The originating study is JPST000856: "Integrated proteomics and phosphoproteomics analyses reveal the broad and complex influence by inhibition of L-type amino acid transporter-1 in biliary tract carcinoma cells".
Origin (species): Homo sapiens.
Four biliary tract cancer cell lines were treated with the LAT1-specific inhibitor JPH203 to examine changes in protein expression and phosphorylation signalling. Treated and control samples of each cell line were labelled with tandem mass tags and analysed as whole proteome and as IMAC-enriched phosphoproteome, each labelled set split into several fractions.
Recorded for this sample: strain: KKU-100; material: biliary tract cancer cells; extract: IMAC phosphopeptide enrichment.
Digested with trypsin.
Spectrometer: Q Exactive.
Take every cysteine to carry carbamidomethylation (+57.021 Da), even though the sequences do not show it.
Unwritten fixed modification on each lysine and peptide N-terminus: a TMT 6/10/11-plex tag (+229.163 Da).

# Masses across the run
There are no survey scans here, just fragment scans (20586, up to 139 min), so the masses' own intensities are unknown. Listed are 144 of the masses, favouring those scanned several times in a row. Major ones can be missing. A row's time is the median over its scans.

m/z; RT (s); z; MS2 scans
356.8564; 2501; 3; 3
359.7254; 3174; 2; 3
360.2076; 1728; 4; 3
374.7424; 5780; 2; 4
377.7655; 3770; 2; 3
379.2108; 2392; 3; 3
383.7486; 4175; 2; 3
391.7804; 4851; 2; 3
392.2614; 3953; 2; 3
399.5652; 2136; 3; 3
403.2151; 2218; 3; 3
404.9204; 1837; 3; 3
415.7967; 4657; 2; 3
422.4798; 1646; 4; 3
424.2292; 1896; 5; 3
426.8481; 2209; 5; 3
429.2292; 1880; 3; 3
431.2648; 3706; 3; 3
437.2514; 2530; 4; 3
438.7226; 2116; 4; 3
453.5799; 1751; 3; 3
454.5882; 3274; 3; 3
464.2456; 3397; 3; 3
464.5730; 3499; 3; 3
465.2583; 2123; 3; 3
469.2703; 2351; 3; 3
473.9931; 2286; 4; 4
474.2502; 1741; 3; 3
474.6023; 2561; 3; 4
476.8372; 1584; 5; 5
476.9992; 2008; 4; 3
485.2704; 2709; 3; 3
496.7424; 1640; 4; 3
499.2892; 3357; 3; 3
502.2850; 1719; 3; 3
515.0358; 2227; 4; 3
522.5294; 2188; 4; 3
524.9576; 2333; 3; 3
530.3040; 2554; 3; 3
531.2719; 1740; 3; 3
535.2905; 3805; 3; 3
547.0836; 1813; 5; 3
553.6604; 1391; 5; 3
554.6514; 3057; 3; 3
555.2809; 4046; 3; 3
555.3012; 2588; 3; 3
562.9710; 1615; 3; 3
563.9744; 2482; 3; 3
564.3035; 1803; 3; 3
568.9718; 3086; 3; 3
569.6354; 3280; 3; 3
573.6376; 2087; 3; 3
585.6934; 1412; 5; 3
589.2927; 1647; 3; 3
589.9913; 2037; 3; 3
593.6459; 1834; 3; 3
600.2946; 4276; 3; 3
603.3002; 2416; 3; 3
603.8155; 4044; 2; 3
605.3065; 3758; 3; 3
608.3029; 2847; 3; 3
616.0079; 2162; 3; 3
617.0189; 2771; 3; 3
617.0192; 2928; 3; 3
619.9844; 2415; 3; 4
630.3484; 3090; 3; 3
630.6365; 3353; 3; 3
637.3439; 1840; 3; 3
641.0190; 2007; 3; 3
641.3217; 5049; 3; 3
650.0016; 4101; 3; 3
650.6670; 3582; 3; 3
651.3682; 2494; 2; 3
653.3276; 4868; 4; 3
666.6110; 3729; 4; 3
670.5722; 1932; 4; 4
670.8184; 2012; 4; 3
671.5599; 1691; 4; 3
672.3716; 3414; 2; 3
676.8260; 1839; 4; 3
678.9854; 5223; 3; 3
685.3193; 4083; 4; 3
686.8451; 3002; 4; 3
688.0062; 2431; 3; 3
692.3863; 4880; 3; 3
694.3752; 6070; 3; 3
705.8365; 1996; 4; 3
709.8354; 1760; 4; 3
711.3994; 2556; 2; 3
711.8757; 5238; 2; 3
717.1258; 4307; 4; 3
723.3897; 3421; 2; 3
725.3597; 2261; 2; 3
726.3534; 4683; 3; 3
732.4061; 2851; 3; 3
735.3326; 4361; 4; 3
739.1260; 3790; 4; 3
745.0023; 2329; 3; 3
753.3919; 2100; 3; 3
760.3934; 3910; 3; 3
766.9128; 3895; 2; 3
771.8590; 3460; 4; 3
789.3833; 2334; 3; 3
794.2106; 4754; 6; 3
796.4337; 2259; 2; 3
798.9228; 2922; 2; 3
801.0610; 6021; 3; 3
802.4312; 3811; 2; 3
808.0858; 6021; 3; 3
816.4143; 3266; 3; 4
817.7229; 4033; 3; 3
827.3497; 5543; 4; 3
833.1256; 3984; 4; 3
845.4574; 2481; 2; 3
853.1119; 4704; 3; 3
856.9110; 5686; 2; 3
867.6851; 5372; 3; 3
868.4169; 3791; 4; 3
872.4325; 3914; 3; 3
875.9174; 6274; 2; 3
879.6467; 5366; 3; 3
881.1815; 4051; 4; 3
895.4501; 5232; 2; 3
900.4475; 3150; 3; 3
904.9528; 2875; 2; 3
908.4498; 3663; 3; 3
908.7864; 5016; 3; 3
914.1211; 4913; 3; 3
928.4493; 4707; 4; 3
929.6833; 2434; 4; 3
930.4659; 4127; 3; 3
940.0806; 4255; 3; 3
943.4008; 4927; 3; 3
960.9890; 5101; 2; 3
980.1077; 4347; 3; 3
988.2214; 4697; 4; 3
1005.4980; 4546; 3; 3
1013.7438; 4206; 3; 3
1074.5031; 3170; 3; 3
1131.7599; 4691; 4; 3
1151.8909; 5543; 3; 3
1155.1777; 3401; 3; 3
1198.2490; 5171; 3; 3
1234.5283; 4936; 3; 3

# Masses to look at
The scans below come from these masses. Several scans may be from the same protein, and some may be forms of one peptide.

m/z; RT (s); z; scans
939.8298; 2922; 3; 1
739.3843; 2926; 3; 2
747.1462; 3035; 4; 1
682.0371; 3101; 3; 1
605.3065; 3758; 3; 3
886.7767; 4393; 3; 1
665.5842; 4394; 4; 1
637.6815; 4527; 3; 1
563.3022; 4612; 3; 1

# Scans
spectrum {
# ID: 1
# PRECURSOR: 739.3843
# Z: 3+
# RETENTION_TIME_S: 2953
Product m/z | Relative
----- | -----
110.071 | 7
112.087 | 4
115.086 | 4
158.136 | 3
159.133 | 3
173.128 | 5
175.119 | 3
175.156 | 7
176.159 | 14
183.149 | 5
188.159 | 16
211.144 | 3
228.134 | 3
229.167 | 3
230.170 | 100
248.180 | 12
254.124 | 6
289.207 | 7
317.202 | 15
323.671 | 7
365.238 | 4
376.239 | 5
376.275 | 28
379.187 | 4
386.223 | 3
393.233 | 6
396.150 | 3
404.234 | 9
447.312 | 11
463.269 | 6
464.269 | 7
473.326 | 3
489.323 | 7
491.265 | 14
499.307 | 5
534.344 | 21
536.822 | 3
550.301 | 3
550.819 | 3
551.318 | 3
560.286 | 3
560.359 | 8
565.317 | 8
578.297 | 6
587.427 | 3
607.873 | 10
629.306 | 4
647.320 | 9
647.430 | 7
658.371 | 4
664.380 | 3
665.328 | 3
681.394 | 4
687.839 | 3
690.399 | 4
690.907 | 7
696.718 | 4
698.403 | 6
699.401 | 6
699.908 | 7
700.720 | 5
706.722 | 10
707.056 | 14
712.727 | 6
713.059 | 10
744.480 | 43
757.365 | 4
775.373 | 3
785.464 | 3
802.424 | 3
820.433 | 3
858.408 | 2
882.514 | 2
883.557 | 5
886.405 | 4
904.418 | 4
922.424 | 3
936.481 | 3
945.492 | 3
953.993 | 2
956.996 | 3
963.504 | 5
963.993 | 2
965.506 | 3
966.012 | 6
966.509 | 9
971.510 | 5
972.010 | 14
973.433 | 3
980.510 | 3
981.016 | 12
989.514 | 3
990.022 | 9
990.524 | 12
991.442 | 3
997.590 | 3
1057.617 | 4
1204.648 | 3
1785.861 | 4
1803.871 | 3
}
Fragment ions: 112.087 is Imm-R-NH3, 230.170 is cleaved tag, 289.207 is a1, 317.202 is b1, 376.239 is a2, 376.275 is y1, 386.223 is b2-H2O, 404.234 is b2, 447.312 is y2, 463.269 is a3, 491.265 is b3, 499.307 is y7-NH3^2, 534.344 is y3, 550.301 is a4, 560.286 is b4-H2O, 578.297 is b4, 647.320 is b5-H2O, 647.430 is y4, 665.328 is b5, 687.839 is b11-H3PO4^2, 706.722 is parent-H3PO4^3, 707.056 is parent-H3PO4^3 M+1, 744.480 is y5, 775.373 is b6-H2O, 883.557 is y6-NH3, 904.418 is b7-H2O, 922.424 is b7, 991.442 is b8-H3PO4, 997.590 is y7-NH3
First choice: SSSSSQES[Phospho]LNRPLSAK
Est. probability: 50%
Also possible: SSSSS[Phospho]QESLNRPLSAK 45%
From: CLIP-associating protein 1 (CLASP1, Q7Z460)

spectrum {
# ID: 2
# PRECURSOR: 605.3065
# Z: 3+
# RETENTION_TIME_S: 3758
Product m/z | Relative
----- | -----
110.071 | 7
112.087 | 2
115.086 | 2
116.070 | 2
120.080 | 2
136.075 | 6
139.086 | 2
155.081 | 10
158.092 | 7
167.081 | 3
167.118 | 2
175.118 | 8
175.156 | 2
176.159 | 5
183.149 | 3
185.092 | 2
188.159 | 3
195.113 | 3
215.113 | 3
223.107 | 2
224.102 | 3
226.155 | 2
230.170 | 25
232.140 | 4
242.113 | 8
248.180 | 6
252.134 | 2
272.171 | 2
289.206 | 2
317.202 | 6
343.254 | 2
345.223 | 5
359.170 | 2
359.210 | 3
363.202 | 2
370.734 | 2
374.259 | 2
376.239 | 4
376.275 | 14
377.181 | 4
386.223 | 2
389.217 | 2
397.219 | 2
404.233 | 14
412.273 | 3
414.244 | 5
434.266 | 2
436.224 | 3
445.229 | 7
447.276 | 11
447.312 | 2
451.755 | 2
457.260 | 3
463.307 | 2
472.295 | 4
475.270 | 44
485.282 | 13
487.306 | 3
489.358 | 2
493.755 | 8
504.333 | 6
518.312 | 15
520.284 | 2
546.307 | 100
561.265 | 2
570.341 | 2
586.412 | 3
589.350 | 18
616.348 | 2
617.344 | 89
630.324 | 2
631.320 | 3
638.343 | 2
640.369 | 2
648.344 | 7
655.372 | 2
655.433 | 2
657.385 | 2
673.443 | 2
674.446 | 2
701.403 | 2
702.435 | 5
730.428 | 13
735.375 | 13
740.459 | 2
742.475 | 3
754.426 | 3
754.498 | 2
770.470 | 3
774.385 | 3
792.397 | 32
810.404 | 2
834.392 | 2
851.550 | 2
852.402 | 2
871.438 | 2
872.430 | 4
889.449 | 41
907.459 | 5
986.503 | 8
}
Fragment ions: 112.087 is Imm-R-NH3, 136.075 is Imm-Y, 155.081 is int. PG, 158.092 is y1-NH3, 167.118 is int. PP-CO, 175.118 is y1, 195.113 is int. PP, 215.113 is y2-NH3, 224.102 is int. PGS-H2O, 230.170 is cleaved tag, 232.140 is y2, 242.113 is int. PGS, 252.134 is int. PPG, 289.206 is a1, 317.202 is b1, 345.223 is y3, 376.239 is a2, 386.223 is b2-H2O, 404.233 is b2, 414.244 is y4-H3PO4, 445.229 is y9-H3PO4^2, 447.276 is a3, 457.260 is b3-H2O, 475.270 is b3, 485.282 is y5-H3PO4, 493.755 is y10-H3PO4^2, 518.312 is a4, 546.307 is b4, 589.350 is a5, 617.344 is b5, 648.344 is y6-H3PO4, 702.435 is a6, 730.428 is b6, 735.375 is y7-H3PO4, 792.397 is y8-H3PO4, 889.449 is y9-H3PO4, 907.459 is parent^2, 986.503 is y10-H3PO4
First choice: SSAAALPPGSYAS[Phospho]LGR
Est. probability: 98%
Also possible: nothing close
From: CLIP-associating protein 1 (CLASP1, Q7Z460)

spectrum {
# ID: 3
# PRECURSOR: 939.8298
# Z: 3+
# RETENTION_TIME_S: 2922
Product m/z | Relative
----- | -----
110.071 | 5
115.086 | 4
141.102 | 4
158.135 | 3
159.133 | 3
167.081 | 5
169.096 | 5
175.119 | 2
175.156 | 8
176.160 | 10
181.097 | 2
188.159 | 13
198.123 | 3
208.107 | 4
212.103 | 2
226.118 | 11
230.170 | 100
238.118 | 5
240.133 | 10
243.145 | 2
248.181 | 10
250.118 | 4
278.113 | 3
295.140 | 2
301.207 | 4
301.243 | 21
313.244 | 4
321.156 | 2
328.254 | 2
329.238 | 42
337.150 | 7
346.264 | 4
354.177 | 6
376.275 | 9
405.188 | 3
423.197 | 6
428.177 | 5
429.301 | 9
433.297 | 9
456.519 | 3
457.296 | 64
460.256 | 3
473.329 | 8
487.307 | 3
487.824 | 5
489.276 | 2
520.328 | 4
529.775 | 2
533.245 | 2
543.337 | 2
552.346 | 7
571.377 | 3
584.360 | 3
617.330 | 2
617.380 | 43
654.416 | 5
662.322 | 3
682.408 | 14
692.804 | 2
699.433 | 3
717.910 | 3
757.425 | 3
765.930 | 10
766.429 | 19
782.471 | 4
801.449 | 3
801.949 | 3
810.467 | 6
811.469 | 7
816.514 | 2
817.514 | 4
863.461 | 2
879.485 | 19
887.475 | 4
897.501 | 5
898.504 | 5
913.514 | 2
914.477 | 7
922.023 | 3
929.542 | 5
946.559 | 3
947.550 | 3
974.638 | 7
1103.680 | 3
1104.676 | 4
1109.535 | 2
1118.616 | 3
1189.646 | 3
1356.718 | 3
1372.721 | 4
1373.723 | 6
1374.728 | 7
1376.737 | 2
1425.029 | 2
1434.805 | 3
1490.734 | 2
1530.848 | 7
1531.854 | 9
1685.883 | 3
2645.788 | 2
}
Fragment ions: 141.102 is int. PA-CO, 169.096 is int. PA, 198.123 is int. QP-CO, 212.103 is int. PGG, 226.118 is int. QP, 230.170 is cleaved tag, 240.133 is int. PAA, 301.243 is a1, 329.238 is b1, 354.177 is int. QPQ, 376.275 is y1, 428.177 is int. PGGTD, 429.301 is a2, 433.297 is y2, 457.296 is b2, 487.307 is int. EK, 487.824 is y5^2, 520.328 is y3, 543.337 is y6-H2O^2, 552.346 is y6^2, 584.360 is int. EKP, 617.380 is y4, 654.416 is a4, 682.408 is b4, 765.930 is y11^2, 782.471 is a5, 801.449 is y12^2, 801.949 is y12^2 M+1, 810.467 is b5, 879.485 is b6-H3PO4, 974.638 is y5, 1103.680 is y6, 1104.676 is y6 M+1, 1118.616 is b9-H3PO4, 1189.646 is b10-H3PO4, 1530.848 is y11, 1531.854 is y11 M+1
First choice: VQPQQS[Phospho]PAAAPGGTDEKPSGK
Est. probability: 99%
Also possible: nothing close
From: 26S proteasome non-ATPase regulatory subunit 2 (PSMD2, Q13200)

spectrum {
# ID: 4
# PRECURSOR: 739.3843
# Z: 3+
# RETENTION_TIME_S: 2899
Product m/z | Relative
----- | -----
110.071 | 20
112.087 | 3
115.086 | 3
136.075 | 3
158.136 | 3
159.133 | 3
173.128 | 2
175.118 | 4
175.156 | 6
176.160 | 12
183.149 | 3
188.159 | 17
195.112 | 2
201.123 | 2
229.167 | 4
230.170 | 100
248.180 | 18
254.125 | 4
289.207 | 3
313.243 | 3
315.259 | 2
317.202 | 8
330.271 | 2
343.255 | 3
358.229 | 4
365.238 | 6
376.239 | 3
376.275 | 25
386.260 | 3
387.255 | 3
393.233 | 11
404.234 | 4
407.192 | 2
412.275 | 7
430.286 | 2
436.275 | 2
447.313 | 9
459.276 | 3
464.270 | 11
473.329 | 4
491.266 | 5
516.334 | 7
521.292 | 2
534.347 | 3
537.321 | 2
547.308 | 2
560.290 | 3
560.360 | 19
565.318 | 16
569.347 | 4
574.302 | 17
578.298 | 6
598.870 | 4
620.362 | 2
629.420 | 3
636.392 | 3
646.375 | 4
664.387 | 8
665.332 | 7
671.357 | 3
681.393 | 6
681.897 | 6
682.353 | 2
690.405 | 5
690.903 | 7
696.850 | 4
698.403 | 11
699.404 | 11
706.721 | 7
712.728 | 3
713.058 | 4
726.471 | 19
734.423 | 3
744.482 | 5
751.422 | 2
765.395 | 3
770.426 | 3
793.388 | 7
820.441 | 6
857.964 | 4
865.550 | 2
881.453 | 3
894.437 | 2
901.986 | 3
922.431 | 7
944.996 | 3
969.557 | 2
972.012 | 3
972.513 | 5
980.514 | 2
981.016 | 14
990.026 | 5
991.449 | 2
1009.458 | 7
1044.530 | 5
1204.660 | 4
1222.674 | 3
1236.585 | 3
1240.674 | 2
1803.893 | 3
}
Fragment ions: 112.087 is Imm-R-NH3, 230.170 is cleaved tag, 289.207 is a1, 317.202 is b1, 376.239 is a2, 376.275 is y1, 404.234 is b2, 430.286 is y2-NH3, 447.313 is y2, 491.266 is b3, 516.334 is y3-H3PO4, 560.290 is b4-H2O, 578.298 is b4, 598.870 is y9-H3PO4^2, 629.420 is y4-H3PO4, 665.332 is b5, 696.850 is b11^2, 706.721 is parent-H3PO4^3, 726.471 is y5-H3PO4, 765.395 is a6, 793.388 is b6, 857.964 is y14-H3PO4^2, 894.437 is a7, 922.431 is b7, 991.449 is b8-H2O, 1009.458 is b8, 1236.585 is b10
First choice: SSSSSQESLNRPLS[Phospho]AK
Est. probability: 95%
Also possible: nothing close
From: CLIP-associating protein 1 (CLASP1, Q7Z460)

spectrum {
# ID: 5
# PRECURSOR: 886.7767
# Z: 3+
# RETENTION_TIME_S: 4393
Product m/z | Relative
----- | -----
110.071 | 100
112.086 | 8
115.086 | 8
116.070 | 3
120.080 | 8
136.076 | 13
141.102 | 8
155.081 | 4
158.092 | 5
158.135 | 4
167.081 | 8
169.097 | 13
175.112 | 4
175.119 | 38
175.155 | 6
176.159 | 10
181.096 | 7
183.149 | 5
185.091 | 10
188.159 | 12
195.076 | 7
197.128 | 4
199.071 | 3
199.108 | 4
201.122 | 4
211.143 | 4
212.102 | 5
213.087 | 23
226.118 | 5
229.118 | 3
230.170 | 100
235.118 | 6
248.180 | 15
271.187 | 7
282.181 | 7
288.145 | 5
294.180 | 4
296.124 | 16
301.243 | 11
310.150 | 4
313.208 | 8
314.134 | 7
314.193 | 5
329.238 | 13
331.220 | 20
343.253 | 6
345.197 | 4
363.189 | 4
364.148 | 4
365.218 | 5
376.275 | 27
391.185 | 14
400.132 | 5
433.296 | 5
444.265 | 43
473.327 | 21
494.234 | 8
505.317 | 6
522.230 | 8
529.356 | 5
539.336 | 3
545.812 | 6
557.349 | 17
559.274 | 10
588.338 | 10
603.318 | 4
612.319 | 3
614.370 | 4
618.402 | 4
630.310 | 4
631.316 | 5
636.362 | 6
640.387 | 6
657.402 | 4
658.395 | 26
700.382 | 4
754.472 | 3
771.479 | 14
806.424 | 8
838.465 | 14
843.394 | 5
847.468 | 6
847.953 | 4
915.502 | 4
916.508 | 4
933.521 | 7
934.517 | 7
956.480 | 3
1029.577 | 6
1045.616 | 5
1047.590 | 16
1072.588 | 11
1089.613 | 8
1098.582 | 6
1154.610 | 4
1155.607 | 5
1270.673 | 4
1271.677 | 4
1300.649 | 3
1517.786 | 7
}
Fragment ions: 110.071 is Imm-H, 112.086 is Imm-R-NH3, 158.092 is y1-NH3, 175.119 is y1, 230.170 is cleaved tag, 282.181 is int. PAL, 296.124 is int. PDT-H2O, 301.243 is a1, 310.150 is int. TAH, 313.208 is y2-H2O, 314.134 is int. PDT, 314.193 is y2-NH3, 329.238 is b1, 331.220 is y2, 444.265 is b2, 522.230 is int. PDTAH, 529.356 is a3, 539.336 is b3-H2O, 557.349 is b3, 612.319 is y5-H3PO4, 640.387 is b4-H2O, 658.395 is b4, 771.479 is b5, 1098.582 is b8, 1270.673 is b10, 1271.677 is b10 M+1
First choice: VDLTLDPDTAHPALM[Oxidation]LS[Phospho]PDRR
Est. probability: 90%
Also possible: VDLTLDPDT[Phospho]AHPALM[Oxidation]LSPDRR 5%
From: E3 ubiquitin-protein ligase TRIM41 (TRIM41, Q8WV44)

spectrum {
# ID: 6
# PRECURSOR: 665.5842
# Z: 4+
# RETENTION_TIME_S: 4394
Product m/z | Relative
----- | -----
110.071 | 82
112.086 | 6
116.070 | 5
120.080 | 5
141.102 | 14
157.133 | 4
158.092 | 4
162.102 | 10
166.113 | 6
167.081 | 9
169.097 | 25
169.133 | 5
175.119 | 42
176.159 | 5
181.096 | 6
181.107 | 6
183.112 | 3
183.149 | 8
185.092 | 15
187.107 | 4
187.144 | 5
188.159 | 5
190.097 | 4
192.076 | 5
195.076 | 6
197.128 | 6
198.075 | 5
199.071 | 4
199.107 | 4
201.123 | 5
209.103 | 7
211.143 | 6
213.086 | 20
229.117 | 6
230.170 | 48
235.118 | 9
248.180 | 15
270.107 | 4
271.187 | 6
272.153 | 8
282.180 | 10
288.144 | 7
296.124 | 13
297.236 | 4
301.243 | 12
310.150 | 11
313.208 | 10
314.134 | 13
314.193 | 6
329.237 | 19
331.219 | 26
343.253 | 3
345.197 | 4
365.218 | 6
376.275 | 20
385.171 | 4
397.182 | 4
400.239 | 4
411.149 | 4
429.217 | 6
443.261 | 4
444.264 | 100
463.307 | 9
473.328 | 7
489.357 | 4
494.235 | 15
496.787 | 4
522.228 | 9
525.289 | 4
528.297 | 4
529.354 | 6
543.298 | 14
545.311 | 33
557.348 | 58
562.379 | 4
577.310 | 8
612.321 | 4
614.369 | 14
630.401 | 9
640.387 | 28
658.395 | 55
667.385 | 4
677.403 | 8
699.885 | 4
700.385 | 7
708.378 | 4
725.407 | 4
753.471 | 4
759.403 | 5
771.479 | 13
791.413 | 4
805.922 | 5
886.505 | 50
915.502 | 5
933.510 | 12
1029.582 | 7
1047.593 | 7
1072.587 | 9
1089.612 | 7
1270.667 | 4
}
Fragment ions: 110.071 is Imm-H, 112.086 is Imm-R-NH3, 141.102 is int. PA-CO, 158.092 is y1-NH3, 166.113 is y2^2, 169.097 is int. PA, 175.119 is y1, 181.107 is int. AH-CO, 185.092 is int. DP-CO, 201.123 is int. DL-CO, 209.103 is int. AH, 213.086 is int. DP, 229.117 is int. DL, 230.170 is cleaved tag, 235.118 is int. HP, 272.153 is y4^2, 282.180 is int. PAL, 296.124 is int. PDT-H2O, 301.243 is a1, 310.150 is int. TAH, 313.208 is y2-H2O, 314.134 is int. PDT, 314.193 is y2-NH3, 329.237 is b1, 331.219 is y2, 385.171 is int. PDTA, 429.217 is y3-NH3, 444.264 is b2, 522.228 is int. PDTAH, 525.289 is y4-H2O, 529.354 is a3, 543.298 is y4, 557.348 is b3, 577.310 is y10-H3PO4^2, 612.321 is y5-H3PO4, 630.401 is a4, 640.387 is b4-H2O, 658.395 is b4, 725.407 is y6-H3PO4, 753.471 is b5-H2O, 771.479 is b5, 886.505 is b6, 1270.667 is b10
First choice: VDLTLDPDTAHPALM[Oxidation]LS[Phospho]PDRR selected as M+1
Est. probability: 99%
Also possible: nothing close
From: E3 ubiquitin-protein ligase TRIM41 (TRIM41, Q8WV44)

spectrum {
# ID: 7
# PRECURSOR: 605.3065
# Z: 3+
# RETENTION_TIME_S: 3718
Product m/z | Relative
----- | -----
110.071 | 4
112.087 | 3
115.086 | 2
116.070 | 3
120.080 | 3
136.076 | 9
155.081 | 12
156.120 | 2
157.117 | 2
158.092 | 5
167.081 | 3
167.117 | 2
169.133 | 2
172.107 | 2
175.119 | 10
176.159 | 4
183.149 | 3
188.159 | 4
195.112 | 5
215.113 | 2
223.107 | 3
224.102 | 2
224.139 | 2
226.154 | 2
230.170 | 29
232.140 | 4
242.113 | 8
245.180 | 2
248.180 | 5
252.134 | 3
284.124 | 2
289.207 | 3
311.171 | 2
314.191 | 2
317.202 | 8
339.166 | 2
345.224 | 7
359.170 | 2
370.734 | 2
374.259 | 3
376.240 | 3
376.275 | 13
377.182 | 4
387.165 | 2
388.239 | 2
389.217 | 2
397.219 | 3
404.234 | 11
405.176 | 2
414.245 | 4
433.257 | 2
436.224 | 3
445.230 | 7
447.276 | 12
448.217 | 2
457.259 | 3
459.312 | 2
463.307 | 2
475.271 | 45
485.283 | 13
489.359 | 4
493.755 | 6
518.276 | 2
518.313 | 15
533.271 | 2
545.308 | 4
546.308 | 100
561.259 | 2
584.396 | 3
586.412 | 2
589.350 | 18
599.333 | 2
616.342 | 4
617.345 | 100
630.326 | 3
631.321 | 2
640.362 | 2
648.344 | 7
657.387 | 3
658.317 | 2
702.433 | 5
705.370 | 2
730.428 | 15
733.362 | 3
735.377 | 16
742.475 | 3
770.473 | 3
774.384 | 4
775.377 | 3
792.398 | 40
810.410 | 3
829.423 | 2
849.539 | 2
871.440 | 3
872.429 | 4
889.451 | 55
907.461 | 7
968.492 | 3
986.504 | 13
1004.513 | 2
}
Same precursor as scan 2. Recurring here: scan 2's b2, b3, b4, b5, b6, y1, y2 and y3.
Fragment ions: 112.087 is Imm-R-NH3, 136.076 is Imm-Y, 155.081 is int. PG, 158.092 is y1-NH3, 167.117 is int. PP-CO, 175.119 is y1, 195.112 is int. PP, 215.113 is y2-NH3, 224.102 is int. PGS-H2O, 230.170 is cleaved tag, 232.140 is y2, 242.113 is int. PGS, 252.134 is int. PPG, 289.207 is a1, 317.202 is b1, 339.166 is int. PPGS, 345.224 is y3, 376.240 is a2, 404.234 is b2, 405.176 is int. PGSY, 414.245 is y4-H3PO4, 445.230 is y9-H3PO4^2, 447.276 is a3, 457.259 is b3-H2O, 475.271 is b3, 485.283 is y5-H3PO4, 493.755 is y10-H3PO4^2, 518.313 is a4, 546.308 is b4, 589.350 is a5, 599.333 is b5-H2O, 617.345 is b5, 648.344 is y6-H3PO4, 702.433 is a6, 730.428 is b6, 735.377 is y7-H3PO4, 792.398 is y8-H3PO4, 889.451 is y9-H3PO4, 907.461 is parent^2, 986.504 is y10-H3PO4
First choice: SSAAALPPGSYAS[Phospho]LGR
Est. probability: 98%
Also possible: nothing close
From: CLIP-associating protein 1 (CLASP1, Q7Z460)

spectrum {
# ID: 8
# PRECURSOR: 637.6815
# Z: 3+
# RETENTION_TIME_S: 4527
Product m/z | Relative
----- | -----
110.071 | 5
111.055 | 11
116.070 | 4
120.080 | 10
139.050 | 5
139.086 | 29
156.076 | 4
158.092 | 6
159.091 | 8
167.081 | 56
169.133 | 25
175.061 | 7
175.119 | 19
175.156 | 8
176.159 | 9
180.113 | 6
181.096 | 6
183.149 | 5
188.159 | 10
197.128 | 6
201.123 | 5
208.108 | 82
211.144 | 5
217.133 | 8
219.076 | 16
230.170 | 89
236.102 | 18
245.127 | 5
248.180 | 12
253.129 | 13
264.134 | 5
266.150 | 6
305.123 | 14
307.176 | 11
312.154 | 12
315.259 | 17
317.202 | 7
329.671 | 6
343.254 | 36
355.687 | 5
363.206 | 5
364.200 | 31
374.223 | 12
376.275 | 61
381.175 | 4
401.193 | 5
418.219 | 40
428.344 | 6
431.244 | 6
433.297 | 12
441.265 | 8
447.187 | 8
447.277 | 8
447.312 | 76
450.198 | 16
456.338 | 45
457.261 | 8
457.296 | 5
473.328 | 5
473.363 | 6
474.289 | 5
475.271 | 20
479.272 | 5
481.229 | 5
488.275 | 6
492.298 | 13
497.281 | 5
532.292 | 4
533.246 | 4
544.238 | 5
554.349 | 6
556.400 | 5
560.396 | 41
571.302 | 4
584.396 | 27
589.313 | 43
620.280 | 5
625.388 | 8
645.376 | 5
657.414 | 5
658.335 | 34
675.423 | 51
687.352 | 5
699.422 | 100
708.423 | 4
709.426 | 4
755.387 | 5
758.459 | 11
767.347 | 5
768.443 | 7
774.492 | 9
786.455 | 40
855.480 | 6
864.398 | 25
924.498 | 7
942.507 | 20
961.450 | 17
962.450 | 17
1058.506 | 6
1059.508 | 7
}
Fragment ions: 230.170 is cleaved tag, 312.154 is int. PVD, 315.259 is a1, 343.254 is b1, 376.275 is y1, 428.344 is a2, 447.312 is y2, 456.338 is b2, 556.400 is a3, 560.396 is y3, 584.396 is b3, 657.414 is y4-H2O, 675.423 is y4, 699.422 is b4, 758.459 is a5, 768.443 is b5-H2O, 774.492 is y5, 786.455 is b5, 855.480 is b6-H2O, 942.507 is b7-H3PO4
First choice: LLQDSSS[Phospho]PVDLAK
Est. probability: 85%
Also possible: LLQDSS[Phospho]SPVDLAK 15%
From: Nuclear receptor coactivator 2 (NCOA2, Q15596)

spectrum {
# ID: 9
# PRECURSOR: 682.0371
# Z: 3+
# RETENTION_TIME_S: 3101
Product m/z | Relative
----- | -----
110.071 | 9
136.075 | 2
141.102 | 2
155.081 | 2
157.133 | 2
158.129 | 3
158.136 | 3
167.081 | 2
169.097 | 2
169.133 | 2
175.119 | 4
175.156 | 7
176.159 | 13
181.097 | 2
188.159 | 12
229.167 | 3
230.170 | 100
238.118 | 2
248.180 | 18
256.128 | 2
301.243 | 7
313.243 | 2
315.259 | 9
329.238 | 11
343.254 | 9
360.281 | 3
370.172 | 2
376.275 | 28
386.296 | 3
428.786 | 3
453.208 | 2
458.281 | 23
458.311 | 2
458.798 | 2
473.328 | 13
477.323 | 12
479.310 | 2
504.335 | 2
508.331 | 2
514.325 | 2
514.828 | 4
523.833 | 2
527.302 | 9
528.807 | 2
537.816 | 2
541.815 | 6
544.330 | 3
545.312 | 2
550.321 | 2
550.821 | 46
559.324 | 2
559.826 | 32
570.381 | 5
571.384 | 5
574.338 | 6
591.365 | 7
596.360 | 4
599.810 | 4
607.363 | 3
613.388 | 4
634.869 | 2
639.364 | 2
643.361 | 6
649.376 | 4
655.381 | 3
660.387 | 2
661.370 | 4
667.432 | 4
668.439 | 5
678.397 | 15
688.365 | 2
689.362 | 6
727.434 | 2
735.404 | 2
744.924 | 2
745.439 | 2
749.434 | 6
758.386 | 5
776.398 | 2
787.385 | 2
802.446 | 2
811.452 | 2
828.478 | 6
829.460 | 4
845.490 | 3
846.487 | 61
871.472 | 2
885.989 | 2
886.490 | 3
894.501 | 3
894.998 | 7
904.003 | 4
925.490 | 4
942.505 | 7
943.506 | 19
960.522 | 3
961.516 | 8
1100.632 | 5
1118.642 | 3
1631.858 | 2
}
Fragment ions: 141.102 is int. PA-CO, 169.097 is int. PA, 230.170 is cleaved tag, 238.118 is int. PAS-H2O, 256.128 is int. PAS, 315.259 is a1, 343.254 is b1, 370.172 is int. PASN, 376.275 is y1, 458.281 is b2, 477.323 is y2, 527.302 is b3-H2O, 545.312 is b3, 550.821 is b6-H3PO4^2, 574.338 is y3-NH3, 591.365 is y3, 599.810 is b6^2, 634.869 is b8-H3PO4^2, 649.376 is parent-H3PO4^3, 660.387 is y4-H2O, 661.370 is y4-NH3, 678.397 is y4, 735.404 is b10-H3PO4^2, 744.924 is y10-H3PO4^2, 749.434 is y5, 828.478 is y6-H2O, 829.460 is y6-NH3, 846.487 is y6, 943.506 is y7-H2O, 961.516 is y7, 1100.632 is b6-H3PO4
First choice: LDSKT[Phospho]DPASNTK
Est. probability: 80%
Also possible: LDS[Phospho]KTDPASNTK 20%
From: Nuclear receptor coactivator 2 (NCOA2, Q15596)

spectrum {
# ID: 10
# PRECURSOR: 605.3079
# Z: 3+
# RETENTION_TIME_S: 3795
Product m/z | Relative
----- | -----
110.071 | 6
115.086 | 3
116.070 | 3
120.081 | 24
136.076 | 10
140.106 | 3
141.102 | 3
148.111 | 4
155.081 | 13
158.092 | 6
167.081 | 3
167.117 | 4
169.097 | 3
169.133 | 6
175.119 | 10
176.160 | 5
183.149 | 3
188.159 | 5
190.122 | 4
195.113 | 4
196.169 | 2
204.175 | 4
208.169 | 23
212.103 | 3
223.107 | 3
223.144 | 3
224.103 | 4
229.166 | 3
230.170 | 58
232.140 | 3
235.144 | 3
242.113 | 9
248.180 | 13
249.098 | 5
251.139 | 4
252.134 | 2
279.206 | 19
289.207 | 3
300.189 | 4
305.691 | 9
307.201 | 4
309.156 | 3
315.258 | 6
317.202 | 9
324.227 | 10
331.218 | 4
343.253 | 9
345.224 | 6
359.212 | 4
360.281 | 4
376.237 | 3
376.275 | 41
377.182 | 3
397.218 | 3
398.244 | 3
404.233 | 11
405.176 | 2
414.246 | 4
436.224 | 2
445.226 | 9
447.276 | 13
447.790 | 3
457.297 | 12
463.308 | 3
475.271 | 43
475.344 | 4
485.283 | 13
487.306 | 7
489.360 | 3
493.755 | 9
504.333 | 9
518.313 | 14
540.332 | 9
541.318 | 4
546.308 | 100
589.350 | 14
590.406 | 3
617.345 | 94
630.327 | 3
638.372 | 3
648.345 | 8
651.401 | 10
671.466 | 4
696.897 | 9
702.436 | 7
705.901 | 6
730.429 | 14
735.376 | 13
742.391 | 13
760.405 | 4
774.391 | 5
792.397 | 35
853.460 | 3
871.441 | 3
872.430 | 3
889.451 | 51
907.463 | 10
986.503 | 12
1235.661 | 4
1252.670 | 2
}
The same precursor as scan 2. Shared peaks include that scan's b2, b3, b4, b5, b6, y1, y2 and y3.
Fragment ions: 136.076 is Imm-Y, 155.081 is int. PG, 158.092 is y1-NH3, 167.117 is int. PP-CO, 175.119 is y1, 195.113 is int. PP, 224.103 is int. PGS-H2O, 230.170 is cleaved tag, 232.140 is y2, 242.113 is int. PGS, 252.134 is int. PPG, 289.207 is a1, 317.202 is b1, 345.224 is y3, 376.237 is a2, 404.233 is b2, 405.176 is int. PGSY, 414.246 is y4-H3PO4, 445.226 is y9-H3PO4^2, 447.276 is a3, 475.271 is b3, 485.283 is y5-H3PO4, 493.755 is y10-H3PO4^2, 518.313 is a4, 546.308 is b4, 589.350 is a5, 617.345 is b5, 648.345 is y6-H3PO4, 702.436 is a6, 730.429 is b6, 735.376 is y7-H3PO4, 792.397 is y8-H3PO4, 889.451 is y9-H3PO4, 986.503 is y10-H3PO4
First choice: SSAAALPPGSYAS[Phospho]LGR
Est. probability: 98%
Also possible: nothing close
From: CLIP-associating protein 1 (CLASP1, Q7Z460)

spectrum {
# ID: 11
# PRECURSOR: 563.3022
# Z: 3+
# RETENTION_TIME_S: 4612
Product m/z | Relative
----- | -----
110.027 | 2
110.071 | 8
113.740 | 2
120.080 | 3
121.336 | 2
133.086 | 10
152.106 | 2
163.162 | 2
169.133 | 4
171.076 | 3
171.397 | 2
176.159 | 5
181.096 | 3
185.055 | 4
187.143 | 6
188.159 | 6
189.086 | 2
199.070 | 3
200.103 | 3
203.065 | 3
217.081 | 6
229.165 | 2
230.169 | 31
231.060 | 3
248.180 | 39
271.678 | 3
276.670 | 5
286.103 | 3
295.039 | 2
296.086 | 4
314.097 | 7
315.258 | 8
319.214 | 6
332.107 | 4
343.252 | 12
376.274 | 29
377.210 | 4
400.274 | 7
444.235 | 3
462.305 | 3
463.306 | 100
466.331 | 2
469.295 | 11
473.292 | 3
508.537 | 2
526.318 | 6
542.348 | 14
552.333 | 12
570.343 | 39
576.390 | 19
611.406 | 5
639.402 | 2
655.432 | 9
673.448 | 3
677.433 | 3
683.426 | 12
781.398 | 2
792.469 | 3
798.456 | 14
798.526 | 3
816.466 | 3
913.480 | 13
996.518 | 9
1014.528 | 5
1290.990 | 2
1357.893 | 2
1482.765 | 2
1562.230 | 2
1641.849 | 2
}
Fragment ions: 189.086 is int. DT-CO, 199.070 is int. DT-H2O, 203.065 is int. DD-CO, 217.081 is int. DT, 230.169 is cleaved tag, 231.060 is int. DD, 314.097 is int. DDT-H2O, 315.258 is a1, 332.107 is int. DDT, 343.252 is b1, 376.274 is y1, 400.274 is b2, 463.306 is y2, 469.295 is b3-H3PO4, 570.343 is b4-H3PO4, 576.390 is y3, 677.433 is y4, 683.426 is b5-H3PO4, 781.398 is b5, 792.469 is y5, 798.456 is b6-H3PO4, 913.480 is b7-H3PO4, 1014.528 is b8-H3PO4
First choice: IGS[Phospho]TIDDTISK
Est. probability: 75%
Also possible: IGST[Phospho]IDDTISK 20%
From: Clathrin interactor 1 (CLINT1, Q14677)

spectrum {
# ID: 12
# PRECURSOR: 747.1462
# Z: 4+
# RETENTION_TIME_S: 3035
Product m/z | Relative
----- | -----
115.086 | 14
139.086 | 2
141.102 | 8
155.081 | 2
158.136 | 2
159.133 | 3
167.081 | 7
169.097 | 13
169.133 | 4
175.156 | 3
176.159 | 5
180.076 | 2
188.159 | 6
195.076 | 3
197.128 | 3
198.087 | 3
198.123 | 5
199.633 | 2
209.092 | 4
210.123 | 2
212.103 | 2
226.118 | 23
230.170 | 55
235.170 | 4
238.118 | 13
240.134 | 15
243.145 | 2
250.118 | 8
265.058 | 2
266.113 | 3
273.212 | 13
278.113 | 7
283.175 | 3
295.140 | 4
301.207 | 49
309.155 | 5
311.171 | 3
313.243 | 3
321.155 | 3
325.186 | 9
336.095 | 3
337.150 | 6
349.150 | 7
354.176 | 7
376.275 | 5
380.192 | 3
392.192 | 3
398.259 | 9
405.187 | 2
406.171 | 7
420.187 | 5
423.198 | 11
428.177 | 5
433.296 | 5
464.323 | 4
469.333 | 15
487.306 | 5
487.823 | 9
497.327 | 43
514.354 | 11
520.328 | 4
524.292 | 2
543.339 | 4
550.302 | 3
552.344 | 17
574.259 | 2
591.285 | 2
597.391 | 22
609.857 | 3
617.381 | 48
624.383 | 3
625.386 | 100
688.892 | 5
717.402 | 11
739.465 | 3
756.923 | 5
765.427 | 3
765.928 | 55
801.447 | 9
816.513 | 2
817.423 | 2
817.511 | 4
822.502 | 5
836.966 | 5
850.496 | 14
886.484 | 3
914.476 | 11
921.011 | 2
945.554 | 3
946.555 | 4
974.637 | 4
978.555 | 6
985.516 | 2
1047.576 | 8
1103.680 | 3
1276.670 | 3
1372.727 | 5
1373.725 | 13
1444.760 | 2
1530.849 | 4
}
Relative to scan 3, this peptide measures about 168.09 Da heavier. Recurring here: scan 3's y4, y5, y5^2, y6, y6^2, y11, y11^2 and y12^2. Moved by the same mass: that scan's b1 to 497.327 (b3 here), b2 to 625.386 (b4 here), b4 to 850.496 (b6 here), b5 to 978.555 (b7 here).
Fragment ions: 141.102 is int. PA-CO, 155.081 is int. PG, 169.097 is int. PA, 169.133 is int. PV-CO, 197.128 is int. PV, 198.123 is int. QP-CO, 212.103 is int. PGG, 226.118 is int. QP, 230.170 is cleaved tag, 240.134 is int. PAA, 265.058 is int. S[Phospho]P, 273.212 is a1, 301.207 is b1, 311.171 is int. PAAA, 325.186 is int. PVQ, 336.095 is int. S[Phospho]PA, 354.176 is int. QPQ, 376.275 is y1, 398.259 is b2, 428.177 is int. PGGTD, 433.296 is y2, 469.333 is a3, 487.306 is int. EK, 487.823 is y5^2, 497.327 is b3, 520.328 is y3, 543.339 is y6-H2O^2, 552.344 is y6^2, 597.391 is a4, 609.857 is y7^2, 617.381 is y4, 625.386 is b4, 688.892 is y9^2, 717.402 is y10^2, 756.923 is y11-H2O^2, 765.928 is y11^2, 801.447 is y12^2, 822.502 is a6, 836.966 is y13^2, 850.496 is b6, 921.011 is y15^2, 974.637 is y5, 978.555 is b7, 1047.576 is b8-H3PO4, 1103.680 is y6, 1530.849 is y11
First choice: APVQPQQS[Phospho]PAAAPGGTDEKPSGK
Est. probability: 99%
Also possible: nothing close
From: 26S proteasome non-ATPase regulatory subunit 2 (PSMD2, Q13200)

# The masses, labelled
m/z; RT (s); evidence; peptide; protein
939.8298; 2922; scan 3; VQPQQS[Phospho]PAAAPGGTDEKPSGK; PSMD2
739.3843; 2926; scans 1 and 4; SSSSSQESLNRPLS[Phospho]AK; CLASP1
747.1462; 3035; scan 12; APVQPQQS[Phospho]PAAAPGGTDEKPSGK; PSMD2
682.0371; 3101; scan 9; LDSKT[Phospho]DPASNTK (site uncertain); NCOA2
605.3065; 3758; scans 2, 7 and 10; SSAAALPPGSYAS[Phospho]LGR; CLASP1
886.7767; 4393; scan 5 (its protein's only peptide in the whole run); VDLTLDPDTAHPALM[Oxidation]LS[Phospho]PDRR (site uncertain); TRIM41 (rests on one peptide)
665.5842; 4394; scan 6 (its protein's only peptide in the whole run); VDLTLDPDTAHPALM[Oxidation]LS[Phospho]PDRR selected as M+1; TRIM41 (rests on one peptide)
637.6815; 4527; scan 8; LLQDSSS[Phospho]PVDLAK (site uncertain); NCOA2
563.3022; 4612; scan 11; IGS[Phospho]TIDDTISK (site uncertain); CLINT1

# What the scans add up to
- Scans 1, 2, 4, 7 and 10: 2 peptides of CLIP-associating protein 1 (CLASP1, Q7Z460). These scans cover residues 555-570 and 624-639 of its 1538 residues.
- Scans 3 and 12: 2 peptides of 26S proteasome non-ATPase regulatory subunit 2 (PSMD2, Q13200). These scans cover residues 9-31 of its 908 residues.
- Scans 8 and 9: 2 peptides of Nuclear receptor coactivator 2 (NCOA2, Q15596). These scans cover residues 693-705 and 769-780 of its 1464 residues.